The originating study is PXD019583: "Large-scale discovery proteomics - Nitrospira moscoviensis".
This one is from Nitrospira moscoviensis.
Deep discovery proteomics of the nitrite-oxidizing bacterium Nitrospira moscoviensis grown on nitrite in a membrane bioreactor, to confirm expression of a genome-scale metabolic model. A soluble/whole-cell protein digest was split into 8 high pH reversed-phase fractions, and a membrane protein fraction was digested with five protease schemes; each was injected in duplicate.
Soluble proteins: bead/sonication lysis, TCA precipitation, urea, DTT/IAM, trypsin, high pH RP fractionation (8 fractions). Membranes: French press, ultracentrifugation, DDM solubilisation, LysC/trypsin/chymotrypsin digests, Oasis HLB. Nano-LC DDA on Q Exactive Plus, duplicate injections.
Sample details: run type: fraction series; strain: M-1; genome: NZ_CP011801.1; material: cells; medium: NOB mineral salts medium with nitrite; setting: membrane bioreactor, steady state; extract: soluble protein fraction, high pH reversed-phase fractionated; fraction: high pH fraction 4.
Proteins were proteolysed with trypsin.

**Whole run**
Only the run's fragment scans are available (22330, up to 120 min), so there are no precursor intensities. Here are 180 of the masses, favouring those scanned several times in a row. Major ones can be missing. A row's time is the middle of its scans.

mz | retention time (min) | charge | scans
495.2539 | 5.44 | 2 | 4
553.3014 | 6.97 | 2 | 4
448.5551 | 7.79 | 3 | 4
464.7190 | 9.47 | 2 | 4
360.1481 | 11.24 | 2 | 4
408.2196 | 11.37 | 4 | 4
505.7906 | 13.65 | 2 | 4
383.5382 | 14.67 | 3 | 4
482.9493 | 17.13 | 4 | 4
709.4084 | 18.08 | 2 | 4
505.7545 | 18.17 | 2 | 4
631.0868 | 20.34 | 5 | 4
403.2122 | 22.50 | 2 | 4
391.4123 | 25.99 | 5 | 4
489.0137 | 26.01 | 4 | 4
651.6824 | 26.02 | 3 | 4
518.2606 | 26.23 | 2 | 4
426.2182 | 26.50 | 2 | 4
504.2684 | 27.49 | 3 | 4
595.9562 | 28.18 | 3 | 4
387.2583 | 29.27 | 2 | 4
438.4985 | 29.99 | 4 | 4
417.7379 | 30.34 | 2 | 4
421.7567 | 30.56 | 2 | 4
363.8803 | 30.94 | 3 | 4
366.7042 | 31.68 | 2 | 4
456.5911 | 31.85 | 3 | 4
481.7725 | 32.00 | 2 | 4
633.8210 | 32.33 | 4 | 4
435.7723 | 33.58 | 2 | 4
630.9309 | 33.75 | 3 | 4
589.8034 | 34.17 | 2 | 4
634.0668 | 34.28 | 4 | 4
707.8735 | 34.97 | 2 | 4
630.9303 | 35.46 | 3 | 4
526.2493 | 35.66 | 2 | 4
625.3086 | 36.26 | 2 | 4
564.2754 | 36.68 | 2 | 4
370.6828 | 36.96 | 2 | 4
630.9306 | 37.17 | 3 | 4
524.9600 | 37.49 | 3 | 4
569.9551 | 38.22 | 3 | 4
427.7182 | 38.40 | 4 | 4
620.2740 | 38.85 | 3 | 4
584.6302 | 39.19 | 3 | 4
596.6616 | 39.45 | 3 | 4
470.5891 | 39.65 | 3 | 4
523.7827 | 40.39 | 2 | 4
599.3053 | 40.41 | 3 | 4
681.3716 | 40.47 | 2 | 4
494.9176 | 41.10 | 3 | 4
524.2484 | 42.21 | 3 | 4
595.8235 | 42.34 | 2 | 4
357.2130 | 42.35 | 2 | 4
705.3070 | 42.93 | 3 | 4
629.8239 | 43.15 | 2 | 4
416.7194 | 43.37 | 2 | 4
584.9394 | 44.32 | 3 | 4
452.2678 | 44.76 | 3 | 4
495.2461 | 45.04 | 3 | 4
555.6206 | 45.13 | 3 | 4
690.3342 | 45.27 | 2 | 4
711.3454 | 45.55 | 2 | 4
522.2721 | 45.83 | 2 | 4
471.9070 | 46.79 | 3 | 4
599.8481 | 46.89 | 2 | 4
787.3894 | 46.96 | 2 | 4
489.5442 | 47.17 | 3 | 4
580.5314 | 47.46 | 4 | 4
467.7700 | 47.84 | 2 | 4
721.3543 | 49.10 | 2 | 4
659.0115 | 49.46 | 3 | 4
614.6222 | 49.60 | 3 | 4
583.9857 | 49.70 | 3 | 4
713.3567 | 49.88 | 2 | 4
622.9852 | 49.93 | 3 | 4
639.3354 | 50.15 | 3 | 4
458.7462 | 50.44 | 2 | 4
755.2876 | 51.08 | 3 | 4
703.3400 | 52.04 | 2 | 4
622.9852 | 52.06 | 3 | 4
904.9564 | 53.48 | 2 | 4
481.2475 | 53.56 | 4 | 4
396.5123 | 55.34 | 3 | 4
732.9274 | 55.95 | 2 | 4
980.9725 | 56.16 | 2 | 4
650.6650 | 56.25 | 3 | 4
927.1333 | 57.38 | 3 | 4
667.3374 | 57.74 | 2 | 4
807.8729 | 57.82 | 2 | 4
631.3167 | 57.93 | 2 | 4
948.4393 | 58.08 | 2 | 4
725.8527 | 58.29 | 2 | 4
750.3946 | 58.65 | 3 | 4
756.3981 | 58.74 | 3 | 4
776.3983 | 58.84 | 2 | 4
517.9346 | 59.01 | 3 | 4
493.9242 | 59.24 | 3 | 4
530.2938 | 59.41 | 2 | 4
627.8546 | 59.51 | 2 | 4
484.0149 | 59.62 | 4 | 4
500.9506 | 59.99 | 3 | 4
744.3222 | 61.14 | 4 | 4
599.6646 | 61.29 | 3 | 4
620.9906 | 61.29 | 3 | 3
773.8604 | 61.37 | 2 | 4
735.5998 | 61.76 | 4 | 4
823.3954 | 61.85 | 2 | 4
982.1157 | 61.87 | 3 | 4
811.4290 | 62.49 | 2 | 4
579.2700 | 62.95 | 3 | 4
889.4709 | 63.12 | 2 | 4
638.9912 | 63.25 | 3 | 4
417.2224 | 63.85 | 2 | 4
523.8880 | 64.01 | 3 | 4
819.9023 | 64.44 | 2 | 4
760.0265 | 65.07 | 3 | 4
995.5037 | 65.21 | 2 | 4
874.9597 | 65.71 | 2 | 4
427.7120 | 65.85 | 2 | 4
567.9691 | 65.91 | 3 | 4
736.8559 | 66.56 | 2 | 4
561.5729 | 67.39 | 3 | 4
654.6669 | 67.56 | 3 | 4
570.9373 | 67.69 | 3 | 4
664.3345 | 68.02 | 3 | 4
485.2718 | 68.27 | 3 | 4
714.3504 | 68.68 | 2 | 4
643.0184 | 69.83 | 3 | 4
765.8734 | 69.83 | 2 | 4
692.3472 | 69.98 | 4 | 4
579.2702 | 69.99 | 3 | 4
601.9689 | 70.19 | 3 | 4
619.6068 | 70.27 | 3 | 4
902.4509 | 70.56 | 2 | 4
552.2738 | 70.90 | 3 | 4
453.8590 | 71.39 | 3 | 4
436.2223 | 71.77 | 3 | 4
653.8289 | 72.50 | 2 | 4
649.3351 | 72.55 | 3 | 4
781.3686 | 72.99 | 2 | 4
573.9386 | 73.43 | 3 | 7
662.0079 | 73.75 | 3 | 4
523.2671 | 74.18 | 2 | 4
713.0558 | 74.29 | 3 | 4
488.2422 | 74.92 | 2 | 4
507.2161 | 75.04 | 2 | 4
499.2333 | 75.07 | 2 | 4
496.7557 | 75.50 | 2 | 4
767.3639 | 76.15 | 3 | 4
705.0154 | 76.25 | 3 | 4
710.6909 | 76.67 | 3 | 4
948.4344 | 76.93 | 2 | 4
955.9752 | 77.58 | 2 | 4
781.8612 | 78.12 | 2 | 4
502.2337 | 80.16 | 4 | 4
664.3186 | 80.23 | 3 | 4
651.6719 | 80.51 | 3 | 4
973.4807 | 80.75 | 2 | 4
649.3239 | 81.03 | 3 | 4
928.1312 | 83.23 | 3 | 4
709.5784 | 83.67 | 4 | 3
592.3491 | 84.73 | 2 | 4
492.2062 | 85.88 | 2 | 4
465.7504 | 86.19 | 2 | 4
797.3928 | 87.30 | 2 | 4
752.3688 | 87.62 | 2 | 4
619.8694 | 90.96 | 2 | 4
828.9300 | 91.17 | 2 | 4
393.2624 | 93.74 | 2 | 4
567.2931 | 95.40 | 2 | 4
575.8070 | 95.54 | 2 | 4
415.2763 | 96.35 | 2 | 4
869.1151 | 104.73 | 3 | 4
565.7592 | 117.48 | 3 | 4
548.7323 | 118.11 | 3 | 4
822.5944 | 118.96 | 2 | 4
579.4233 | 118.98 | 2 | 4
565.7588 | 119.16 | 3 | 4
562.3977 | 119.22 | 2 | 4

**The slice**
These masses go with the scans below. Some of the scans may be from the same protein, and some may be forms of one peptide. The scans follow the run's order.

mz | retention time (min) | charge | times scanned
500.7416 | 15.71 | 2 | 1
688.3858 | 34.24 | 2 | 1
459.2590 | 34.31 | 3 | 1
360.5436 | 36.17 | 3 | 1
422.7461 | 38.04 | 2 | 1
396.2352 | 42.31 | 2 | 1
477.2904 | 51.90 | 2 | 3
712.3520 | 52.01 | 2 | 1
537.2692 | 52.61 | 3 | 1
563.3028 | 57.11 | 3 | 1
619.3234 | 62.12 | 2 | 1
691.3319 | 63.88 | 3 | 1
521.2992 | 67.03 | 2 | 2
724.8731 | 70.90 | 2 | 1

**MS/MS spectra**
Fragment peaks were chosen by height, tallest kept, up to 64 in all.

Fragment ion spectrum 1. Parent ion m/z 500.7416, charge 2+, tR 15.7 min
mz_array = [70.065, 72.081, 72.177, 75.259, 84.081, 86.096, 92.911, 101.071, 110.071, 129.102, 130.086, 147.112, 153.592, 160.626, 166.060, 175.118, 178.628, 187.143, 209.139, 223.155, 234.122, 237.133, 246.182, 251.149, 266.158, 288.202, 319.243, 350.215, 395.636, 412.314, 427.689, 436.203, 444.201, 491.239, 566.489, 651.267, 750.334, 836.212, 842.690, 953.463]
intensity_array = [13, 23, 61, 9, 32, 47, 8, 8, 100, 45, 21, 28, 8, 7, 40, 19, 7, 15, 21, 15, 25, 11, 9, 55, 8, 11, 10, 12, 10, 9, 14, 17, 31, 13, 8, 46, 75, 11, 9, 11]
Peptide candidates:
  IHVC[Carbamidomethyl]GVC[Carbamidomethyl]R [99%]
Protein: alcohol dehydrogenase (adh, A0A0K2GJZ1)
Ion assignments:
immonium H	110.07
y6	750.33
b2	251.15
immonium L/I	86.10
y5	651.27
y7++	444.20
immonium V	72.08
int HV-CO	209.14
y1	175.12
a2	223.16
y4	491.24
b3	350.22
int HV	237.13

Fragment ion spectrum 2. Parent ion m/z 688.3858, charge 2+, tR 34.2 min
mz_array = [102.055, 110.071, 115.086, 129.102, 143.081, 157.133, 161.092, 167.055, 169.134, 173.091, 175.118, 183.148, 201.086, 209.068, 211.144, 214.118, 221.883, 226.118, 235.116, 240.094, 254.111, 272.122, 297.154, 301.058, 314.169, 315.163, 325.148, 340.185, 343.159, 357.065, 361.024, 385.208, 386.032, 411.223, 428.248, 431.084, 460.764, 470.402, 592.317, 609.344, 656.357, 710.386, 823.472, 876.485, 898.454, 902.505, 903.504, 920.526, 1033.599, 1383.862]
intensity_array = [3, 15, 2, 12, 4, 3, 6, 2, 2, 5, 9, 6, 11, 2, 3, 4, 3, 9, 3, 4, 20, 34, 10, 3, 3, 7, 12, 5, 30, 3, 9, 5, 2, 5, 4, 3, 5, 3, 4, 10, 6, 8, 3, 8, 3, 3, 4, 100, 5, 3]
Peptide candidates:
  EAAAIPITPHTVR [99%]
Protein: alcohol dehydrogenase (adh, A0A0K2GJZ1)
Ion assignments:
y8	920.53
b3	272.12
b4	343.16
b3-H2O	254.11
immonium H	110.07
b4-H2O	325.15
b2	201.09
y5	609.34
y1	175.12
y6	710.39
a4	315.16
int IP-CO	183.15
y9	1033.60
a2	173.09
y8++	460.76
int AA	143.08
y8-NH3	903.50
y5-NH3	592.32
int AAA	214.12
y7	823.47
a1	102.06
int PH	235.12
int IP	211.14
int AA-CO	115.09

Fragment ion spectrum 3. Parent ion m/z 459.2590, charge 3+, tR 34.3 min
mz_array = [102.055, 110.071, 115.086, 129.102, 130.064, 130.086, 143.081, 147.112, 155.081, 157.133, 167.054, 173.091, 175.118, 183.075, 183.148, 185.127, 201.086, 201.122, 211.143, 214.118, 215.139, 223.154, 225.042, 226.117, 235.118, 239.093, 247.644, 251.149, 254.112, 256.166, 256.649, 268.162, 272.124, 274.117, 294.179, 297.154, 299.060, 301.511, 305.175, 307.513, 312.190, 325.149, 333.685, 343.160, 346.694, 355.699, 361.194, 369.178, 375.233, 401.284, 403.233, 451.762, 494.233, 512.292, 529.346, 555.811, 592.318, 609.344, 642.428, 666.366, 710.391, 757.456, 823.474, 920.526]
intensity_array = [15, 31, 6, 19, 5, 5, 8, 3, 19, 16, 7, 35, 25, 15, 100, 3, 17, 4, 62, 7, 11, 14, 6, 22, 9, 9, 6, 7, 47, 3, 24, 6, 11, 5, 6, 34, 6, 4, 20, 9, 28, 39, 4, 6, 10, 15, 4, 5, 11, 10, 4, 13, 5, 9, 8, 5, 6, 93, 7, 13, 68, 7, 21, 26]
The same neutral mass as scan 2, at another charge and at about the same time. Recurring here: scan 2's b2, b3, b4, y1, y5, y6, y7 and y8.
Peptide candidates:
  EAAAIPITPHTVR [99%]
Protein: alcohol dehydrogenase (adh, A0A0K2GJZ1)
Ion assignments:
int IP-CO	183.15
y5	609.34
y6	710.39
int IP	211.14
b3-H2O	254.11
b4-H2O	325.15
a2	173.09
immonium H	110.07
int PIT	312.19
y8	920.53
y1	175.12
y4++	256.65
y7	823.47
y5++	305.18
b2	201.09
int AI-CO	157.13
b2-H2O	183.08
y6++	355.70
a1	102.06
y8-H2O++	451.76
b3	272.12
y3	375.23
int IT	215.14
y6-H2O++	346.69
int PH	235.12
y4	512.29
int AA	143.08
int AAA	214.12
int PIT-H2O	294.18
y4-H2O++	247.64
y5-NH3	592.32
int AA-CO	115.09
b4	343.16
int TV	201.12
y7-H2O++	403.23
int AAI	256.17
int AI	185.13

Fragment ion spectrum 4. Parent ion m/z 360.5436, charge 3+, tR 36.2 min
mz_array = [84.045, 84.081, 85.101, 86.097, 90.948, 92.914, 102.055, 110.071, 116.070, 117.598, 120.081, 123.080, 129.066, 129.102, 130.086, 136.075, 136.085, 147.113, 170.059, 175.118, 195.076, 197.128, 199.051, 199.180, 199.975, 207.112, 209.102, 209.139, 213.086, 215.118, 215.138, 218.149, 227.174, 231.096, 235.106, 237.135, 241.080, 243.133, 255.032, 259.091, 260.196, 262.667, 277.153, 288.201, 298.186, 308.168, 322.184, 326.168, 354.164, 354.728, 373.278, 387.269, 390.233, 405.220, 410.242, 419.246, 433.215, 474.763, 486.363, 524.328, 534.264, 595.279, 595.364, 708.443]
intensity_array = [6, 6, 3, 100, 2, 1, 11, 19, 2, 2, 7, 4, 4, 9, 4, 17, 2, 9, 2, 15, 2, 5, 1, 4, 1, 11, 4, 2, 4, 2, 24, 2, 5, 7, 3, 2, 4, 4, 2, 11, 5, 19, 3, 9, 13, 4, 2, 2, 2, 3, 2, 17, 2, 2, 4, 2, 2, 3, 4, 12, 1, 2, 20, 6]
Peptide candidates:
  LEEIAHVLR [99%]
Protein: RNA polymerase sigma factor (rpoD, A0A0K2G796)
Ion assignments:
immonium L/I	86.10
a2	215.14
y5	595.36
immonium H	110.07
y4++	262.67
y3	387.27
y1	175.12
y5++	298.19
y4	524.33
immonium E	102.06
int EE	259.09
y2	288.20
int EE-CO	231.10
immonium E-H2O	84.05
y6	708.44
b2	243.13
int AH	209.10
y7-H2O++	410.24
int EE-H2O	241.08
int AHV	308.17
y8-H2O++	474.76
y6++	354.73
int HV-CO	209.14
y7++	419.25
int IAH	322.18
b3-H2O	354.16
int HV	237.14

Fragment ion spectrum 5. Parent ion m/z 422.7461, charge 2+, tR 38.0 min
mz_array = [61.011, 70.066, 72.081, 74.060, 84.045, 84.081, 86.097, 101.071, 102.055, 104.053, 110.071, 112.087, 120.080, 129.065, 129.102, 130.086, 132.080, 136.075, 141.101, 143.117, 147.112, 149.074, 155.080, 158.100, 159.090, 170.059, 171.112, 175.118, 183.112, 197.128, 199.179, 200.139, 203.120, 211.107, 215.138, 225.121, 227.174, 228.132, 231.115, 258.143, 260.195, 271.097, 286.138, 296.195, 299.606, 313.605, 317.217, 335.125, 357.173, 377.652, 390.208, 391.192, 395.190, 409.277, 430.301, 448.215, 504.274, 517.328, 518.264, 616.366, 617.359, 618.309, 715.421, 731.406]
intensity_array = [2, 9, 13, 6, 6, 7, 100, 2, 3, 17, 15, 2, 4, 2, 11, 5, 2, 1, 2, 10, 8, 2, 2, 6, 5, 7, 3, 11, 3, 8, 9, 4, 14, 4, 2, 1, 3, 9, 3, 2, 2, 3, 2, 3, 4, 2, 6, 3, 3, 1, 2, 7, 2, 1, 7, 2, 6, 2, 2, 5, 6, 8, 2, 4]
Peptide candidates:
  LNLLSER [75%]
Protein: Malto-oligosyltrehalose synthase (NITMOv2_3876, A0A0K2GH20), if the peptide is right
Ion assignments:
immonium L/I	86.10
y1	175.12
b2	228.13
y3	391.19
y4	504.27
immonium E-H2O	84.05
y5	617.36
y6	731.41
b2-NH3	211.11
a2	200.14
immonium E	102.06
immonium R-NH3	112.09

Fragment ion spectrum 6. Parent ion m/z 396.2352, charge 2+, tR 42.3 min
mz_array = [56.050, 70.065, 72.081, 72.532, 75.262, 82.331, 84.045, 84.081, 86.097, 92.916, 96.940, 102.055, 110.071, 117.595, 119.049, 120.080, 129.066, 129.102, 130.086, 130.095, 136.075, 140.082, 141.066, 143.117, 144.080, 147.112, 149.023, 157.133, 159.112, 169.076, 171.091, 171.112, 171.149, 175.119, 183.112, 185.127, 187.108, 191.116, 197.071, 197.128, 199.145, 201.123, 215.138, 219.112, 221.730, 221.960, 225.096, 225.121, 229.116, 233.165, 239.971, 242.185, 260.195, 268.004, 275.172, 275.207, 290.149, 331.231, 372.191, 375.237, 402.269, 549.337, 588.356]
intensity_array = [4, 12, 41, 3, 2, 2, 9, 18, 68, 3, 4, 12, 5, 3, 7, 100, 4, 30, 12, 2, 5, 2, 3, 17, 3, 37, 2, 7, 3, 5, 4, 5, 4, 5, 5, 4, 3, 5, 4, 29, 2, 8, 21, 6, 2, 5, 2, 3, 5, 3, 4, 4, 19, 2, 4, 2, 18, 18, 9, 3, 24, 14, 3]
Peptide candidates:
  ELFAAIK [99%]
Protein: RNA polymerase sigma factor (rpoD, A0A0K2G796)
Ion assignments:
immonium F	120.08
immonium L/I	86.10
y1	147.11
y1-H2O	129.10
y4	402.27
a2	215.14
y2	260.20
y3	331.23
immonium K-NH3	84.08
int FAA	290.15
y5	549.34
y1-NH3	130.09
a1	102.06
immonium E-H2O	84.05
b3-H2O	372.19
int AI-CO	157.13
int FA	219.11
int FA-CO	191.12
y2-H2O	242.19
y5++	275.17
int AI	185.13
b2-H2O	225.12

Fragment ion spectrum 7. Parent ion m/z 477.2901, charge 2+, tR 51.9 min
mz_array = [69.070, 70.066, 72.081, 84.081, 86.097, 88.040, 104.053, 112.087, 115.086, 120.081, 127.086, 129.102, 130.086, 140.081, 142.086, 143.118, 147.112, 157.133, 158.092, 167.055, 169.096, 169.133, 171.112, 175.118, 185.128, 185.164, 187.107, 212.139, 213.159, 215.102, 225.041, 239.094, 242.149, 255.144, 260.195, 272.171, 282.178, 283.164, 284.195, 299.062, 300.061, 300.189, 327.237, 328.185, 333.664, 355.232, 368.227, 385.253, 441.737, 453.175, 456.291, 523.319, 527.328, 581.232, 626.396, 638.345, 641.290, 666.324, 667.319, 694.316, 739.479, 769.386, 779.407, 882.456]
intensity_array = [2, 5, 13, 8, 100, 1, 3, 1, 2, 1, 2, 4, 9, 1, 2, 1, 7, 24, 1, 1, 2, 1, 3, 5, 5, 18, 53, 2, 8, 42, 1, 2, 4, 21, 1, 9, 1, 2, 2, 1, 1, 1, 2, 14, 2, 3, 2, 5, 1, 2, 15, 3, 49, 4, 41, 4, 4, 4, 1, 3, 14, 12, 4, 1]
Peptide candidates:
  DVIVAALPR [99%]
Protein: Uncharacterized protein (NITMOv2_2413, A0A0K2GD02)
Ion assignments:
immonium L/I	86.10
a2	187.11
y5	527.33
b2	215.10
y6	626.40
int AL-CO	157.13
y2-NH3	255.14
int VI-CO	185.16
y4	456.29
y7	739.48
b3	328.19
immonium V	72.08
y2	272.17
int VI	213.16
int AL	185.13
y3	385.25
y1	175.12
immonium P	70.07
int VAA	242.15
int IVAA	355.23
int VA	171.11
y3-NH3	368.23
int IVA	284.20
int ALP	282.18
immonium R-NH3	112.09
a1	88.04
a3	300.19
y1-NH3	158.09
int VA-CO	143.12

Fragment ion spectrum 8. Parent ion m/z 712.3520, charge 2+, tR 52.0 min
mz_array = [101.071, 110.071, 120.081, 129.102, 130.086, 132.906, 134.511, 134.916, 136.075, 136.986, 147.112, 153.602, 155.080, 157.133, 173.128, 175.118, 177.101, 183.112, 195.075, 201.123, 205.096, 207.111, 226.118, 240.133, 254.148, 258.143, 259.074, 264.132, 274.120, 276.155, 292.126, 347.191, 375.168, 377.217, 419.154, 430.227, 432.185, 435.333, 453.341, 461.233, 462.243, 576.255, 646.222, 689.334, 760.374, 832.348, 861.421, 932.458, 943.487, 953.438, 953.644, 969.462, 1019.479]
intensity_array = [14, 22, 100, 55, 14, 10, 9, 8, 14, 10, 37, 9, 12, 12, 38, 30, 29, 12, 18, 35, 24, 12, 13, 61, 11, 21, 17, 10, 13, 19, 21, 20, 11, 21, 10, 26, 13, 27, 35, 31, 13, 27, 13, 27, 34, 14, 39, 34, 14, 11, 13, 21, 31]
Peptide candidates:
  LSGFSATALDNAEK [99%]
Protein: RNA polymerase sigma factor (rpoD, A0A0K2G796)
Ion assignments:
immonium F	120.08
b3-H2O	240.13
y1-H2O	129.10
y8	861.42
a2	173.13
y1	147.11
b2	201.12
y9	932.46
y7	760.37
y10	1019.48
y4	461.23
int GF-CO	177.10
y6	689.33
y5	576.26
int GF	205.10
b3	258.14
int SGF	292.13
y3	347.19
y2	276.16
y1-NH3	130.09
b2-H2O	183.11

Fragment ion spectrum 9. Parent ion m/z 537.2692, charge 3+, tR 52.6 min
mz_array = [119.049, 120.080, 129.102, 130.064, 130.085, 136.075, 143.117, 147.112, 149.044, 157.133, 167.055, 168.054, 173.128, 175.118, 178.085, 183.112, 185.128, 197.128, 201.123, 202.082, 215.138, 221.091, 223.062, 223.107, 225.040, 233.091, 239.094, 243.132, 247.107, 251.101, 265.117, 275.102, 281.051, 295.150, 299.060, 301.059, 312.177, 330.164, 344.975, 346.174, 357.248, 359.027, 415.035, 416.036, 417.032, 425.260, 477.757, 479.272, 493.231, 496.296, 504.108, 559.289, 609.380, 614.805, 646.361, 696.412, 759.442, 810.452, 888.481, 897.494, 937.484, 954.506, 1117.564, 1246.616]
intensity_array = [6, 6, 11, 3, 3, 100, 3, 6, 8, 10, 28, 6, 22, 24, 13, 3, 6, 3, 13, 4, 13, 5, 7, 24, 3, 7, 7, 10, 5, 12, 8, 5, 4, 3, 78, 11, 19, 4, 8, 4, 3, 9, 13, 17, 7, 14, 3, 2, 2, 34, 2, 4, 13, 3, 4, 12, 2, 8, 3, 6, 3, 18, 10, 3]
Peptide candidates:
  YSLEYGSNSLAIHR [99%]
Protein: Adenine phosphoribosyltransferase (apt, A0A0K2G9E4)
Ion assignments:
immonium Y	136.08
y4	496.30
a2	223.11
y1	175.12
int SL-CO	173.13
y2	312.18
y9	954.51
y3	425.26
int SL	201.12
int LE-CO	215.14
y5	609.38
y6	696.41
b2	251.10
int LE	243.13
int LA-CO	157.13
y10	1117.56
y7	810.45
b2-H2O	233.09
int LA	185.13
y8	897.49
int YG	221.09
int SLE	330.16
int SN	202.08
b3-H2O	346.17
y10++	559.29
y9-NH3	937.48
y2-NH3	295.15
y9++	477.76
y11-H2O++	614.81
y11	1246.62
int SL-H2O	183.11
b4	493.23
y4-NH3	479.27

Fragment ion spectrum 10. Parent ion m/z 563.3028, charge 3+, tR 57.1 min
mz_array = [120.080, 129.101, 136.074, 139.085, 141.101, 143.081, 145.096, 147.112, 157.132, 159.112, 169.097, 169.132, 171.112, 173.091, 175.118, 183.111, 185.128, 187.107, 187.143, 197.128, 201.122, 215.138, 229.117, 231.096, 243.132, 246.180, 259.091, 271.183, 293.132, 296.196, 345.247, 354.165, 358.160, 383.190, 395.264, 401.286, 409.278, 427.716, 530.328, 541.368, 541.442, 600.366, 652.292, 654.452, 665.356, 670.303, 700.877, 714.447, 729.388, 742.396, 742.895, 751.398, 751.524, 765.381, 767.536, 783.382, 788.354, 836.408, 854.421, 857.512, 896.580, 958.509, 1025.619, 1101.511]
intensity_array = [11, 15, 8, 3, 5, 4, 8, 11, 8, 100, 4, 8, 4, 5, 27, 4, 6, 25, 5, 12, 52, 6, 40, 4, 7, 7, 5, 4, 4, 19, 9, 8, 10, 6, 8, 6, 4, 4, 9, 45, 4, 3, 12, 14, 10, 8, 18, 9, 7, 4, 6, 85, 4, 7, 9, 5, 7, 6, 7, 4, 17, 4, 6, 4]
Peptide candidates:
  SVTANTREDALELLR [99%]
Protein: alcohol dehydrogenase (adh, A0A0K2GJZ1)
Ion assignments:
a2	159.11
y13++	751.40
y1	175.12
b2	187.11
y12++	700.88
y11++	665.36
y4	530.33
y6	714.45
y13-H2O++ iso1	742.90
y3	401.29
b2-H2O	169.10
y13-H2O++	742.40
y8	958.51
Likely interfering peptide: VEEILPVVVK (2+, m/z 562.85): y1 147.11, b2 229.12, y2 246.18, y3 345.25, b3 358.16, y5 541.37, y6 654.45, y7 767.54, y8 896.58, y9 1025.62

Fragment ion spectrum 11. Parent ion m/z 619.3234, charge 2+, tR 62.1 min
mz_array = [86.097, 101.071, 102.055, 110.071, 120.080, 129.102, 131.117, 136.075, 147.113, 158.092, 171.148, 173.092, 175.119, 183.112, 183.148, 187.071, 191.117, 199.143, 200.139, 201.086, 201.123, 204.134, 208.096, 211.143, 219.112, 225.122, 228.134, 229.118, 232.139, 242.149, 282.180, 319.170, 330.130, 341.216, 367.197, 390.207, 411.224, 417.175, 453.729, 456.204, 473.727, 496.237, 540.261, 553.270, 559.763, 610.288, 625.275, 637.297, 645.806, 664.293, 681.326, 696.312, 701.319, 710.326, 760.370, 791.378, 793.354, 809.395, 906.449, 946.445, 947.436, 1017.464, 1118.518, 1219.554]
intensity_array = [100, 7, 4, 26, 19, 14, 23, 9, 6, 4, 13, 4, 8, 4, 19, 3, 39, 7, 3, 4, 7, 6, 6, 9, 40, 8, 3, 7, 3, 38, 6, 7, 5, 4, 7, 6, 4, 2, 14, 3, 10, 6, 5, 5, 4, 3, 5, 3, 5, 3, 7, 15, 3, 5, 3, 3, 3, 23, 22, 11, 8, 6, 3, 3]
Peptide candidates:
  AFIPLAEEYGK [99%]
Protein: Uncharacterized protein (NITMOv2_2076, A0A0K2GC19)
Ion assignments:
immonium L/I	86.10
b2	219.11
a2	191.12
y7	809.40
y8	906.45
int IP-CO	183.15
immonium F	120.08
y6	696.31
y1-H2O	129.10
y8++	453.73
int IP	211.14
immonium Y	136.08
y3	367.20
int PLA	282.18
y4	496.24
y2	204.13
y1	147.11
int PLAEE	540.26
int AEE	330.13
y5	625.28
int AE	201.09
immonium E	102.06
int PLAE	411.22
int AE-CO	173.09
y7-H2O	791.38

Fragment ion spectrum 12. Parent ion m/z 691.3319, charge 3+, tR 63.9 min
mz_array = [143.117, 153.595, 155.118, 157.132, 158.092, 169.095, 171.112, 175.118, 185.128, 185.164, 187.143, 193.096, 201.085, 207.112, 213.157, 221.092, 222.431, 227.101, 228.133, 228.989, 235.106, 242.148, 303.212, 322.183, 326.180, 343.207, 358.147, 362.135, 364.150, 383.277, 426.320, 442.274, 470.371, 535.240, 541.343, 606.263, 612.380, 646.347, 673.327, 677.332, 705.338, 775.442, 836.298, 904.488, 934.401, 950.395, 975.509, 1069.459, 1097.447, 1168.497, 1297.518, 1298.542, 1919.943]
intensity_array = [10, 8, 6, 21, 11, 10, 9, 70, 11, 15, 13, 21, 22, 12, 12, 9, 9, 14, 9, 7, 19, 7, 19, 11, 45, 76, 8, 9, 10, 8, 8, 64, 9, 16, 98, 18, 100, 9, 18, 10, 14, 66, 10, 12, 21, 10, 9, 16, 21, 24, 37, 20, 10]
Peptide candidates:
  FTGYHVDGGYAEYAVVPAR [99%]
Protein: alcohol dehydrogenase (adh, A0A0K2GJZ1)
Ion assignments:
y6	612.38
y5	541.34
y3	343.21
y1	175.12
y7	775.44
y4	442.27
y3-NH3	326.18
b11	1168.50
int AE	201.09
b9	934.40
int GY-CO	193.10
int YA	235.11
b5	606.26
b6	705.34
int YA-CO	207.11
y8	904.49
y1-NH3	158.09
int AV-CO	143.12
int YAE	364.15
int PA	169.10
int GY	221.09
int AV	171.11
int GYH	358.15

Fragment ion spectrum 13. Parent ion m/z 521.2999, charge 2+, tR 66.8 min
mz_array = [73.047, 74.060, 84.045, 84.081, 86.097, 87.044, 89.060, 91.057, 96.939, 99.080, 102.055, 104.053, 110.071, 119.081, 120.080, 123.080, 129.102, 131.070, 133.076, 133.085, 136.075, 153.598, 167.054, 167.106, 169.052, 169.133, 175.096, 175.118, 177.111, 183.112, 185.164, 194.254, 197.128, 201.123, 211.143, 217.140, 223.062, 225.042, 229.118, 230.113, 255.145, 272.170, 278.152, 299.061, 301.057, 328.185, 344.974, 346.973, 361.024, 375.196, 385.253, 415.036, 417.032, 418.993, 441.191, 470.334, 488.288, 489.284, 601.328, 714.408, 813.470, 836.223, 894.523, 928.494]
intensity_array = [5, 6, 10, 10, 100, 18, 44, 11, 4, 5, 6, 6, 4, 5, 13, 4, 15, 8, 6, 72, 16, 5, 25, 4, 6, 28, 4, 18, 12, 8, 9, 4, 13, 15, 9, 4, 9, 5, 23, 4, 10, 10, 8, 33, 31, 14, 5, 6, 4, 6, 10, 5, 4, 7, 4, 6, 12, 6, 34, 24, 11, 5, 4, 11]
Peptide candidates:
  IDVLSELPR [99%]
Protein: Malto-oligosyltrehalose synthase (NITMOv2_3876, A0A0K2GH20)
Ion assignments:
immonium L/I	86.10
y5	601.33
y6	714.41
b2	229.12
y1	175.12
a2	201.12
b3	328.19
y7	813.47
y2-NH3	255.15
y2	272.17
immonium E-H2O	84.05
y3	385.25
immonium E	102.06

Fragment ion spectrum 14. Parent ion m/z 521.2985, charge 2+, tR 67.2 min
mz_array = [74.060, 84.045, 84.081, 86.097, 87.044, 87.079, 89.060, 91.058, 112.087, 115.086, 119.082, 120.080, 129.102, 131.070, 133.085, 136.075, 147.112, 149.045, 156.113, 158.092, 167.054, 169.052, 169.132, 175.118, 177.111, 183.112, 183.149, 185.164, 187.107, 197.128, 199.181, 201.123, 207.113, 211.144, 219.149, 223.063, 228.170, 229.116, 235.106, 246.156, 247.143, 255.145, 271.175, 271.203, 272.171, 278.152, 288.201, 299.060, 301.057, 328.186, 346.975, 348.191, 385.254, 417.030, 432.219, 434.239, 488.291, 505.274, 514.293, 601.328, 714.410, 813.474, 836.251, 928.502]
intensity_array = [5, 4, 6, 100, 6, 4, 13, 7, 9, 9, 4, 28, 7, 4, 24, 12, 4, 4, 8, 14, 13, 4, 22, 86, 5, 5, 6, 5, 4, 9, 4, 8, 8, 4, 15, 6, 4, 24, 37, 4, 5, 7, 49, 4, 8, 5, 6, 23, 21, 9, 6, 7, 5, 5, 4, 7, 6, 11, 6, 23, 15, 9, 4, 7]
The same precursor as scan 13 and at about the same time. The peaks in common include scan 13's b2, b3, y1, y2, y3, y5, y6 and y7.
Peptide candidates:
  IDVLSELPR [99%]
Protein: Malto-oligosyltrehalose synthase (NITMOv2_3876, A0A0K2GH20)
Ion assignments:
immonium L/I	86.10
y1	175.12
b2	229.12
y5	601.33
y6	714.41
y1-NH3	158.09
y7	813.47
immonium R-NH3	112.09
b3	328.19
a2	201.12
y2	272.17
y2-NH3	255.15
y8	928.50
y4	514.29
int LP-CO	183.15
y3	385.25
int LP	211.14
immonium E-H2O	84.05

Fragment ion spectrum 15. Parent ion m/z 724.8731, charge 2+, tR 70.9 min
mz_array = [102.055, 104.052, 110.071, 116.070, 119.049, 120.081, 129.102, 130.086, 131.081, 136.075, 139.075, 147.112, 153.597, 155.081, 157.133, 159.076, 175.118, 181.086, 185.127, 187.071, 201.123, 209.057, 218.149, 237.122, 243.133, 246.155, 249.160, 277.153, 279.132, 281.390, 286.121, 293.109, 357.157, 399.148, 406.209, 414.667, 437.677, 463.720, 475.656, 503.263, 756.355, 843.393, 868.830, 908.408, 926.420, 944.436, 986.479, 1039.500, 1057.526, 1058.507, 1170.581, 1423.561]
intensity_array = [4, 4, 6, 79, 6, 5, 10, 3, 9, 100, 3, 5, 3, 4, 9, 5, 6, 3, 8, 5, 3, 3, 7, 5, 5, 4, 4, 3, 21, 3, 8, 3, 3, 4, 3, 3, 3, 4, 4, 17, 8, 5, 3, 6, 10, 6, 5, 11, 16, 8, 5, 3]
Peptide candidates:
  LAGYDVHSTILYP [99%]
Protein: Adenine phosphoribosyltransferase (apt, A0A0K2G9E4)
Ion assignments:
immonium Y	136.08
y1	116.07
y2	279.13
b10	1057.53
a2	157.13
b7	756.36
b2	185.13
b9	944.44
immonium H	110.07
b8	843.39
int LY-CO	249.16
b9-H2O++	463.72
int LY	277.15

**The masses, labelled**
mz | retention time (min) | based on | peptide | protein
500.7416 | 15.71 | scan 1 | IHVC[Carbamidomethyl]GVC[Carbamidomethyl]R | adh
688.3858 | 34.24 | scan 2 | EAAAIPITPHTVR | adh
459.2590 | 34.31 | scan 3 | EAAAIPITPHTVR | adh
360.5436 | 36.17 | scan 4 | LEEIAHVLR | rpoD
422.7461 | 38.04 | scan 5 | LNLLSER (uncertain) | Malto-oligosyltrehalose synthase (A0A0K2GH20), if the peptide is right
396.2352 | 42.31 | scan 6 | ELFAAIK | rpoD
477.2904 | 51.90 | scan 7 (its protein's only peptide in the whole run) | DVIVAALPR | Uncharacterized protein (A0A0K2GD02) (rests on one peptide)
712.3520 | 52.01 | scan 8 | LSGFSATALDNAEK | rpoD
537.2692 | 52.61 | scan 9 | YSLEYGSNSLAIHR | apt
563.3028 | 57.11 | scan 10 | SVTANTREDALELLR | adh
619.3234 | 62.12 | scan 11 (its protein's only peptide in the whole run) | AFIPLAEEYGK | Uncharacterized protein (A0A0K2GC19) (rests on one peptide)
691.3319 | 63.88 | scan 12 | FTGYHVDGGYAEYAVVPAR | adh
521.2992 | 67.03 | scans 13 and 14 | IDVLSELPR | Malto-oligosyltrehalose synthase (A0A0K2GH20)
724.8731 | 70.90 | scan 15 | LAGYDVHSTILYP | apt

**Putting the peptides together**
- Scans 1, 2, 3, 10 and 12: 4 peptides of alcohol dehydrogenase (adh, A0A0K2GJZ1). These scans cover residues 33-40, 111-129 and 276-303 of its 329 residues.
- Scans 4, 6 and 8: 3 peptides of RNA polymerase sigma factor (rpoD, A0A0K2G796). These scans cover residues 143-156, 301-309 and 425-431 of its 431 residues.
- Scans 9 and 15: 2 peptides of Adenine phosphoribosyltransferase (apt, A0A0K2G9E4). These scans cover residues 95-108 and 162-174 of its 174 residues.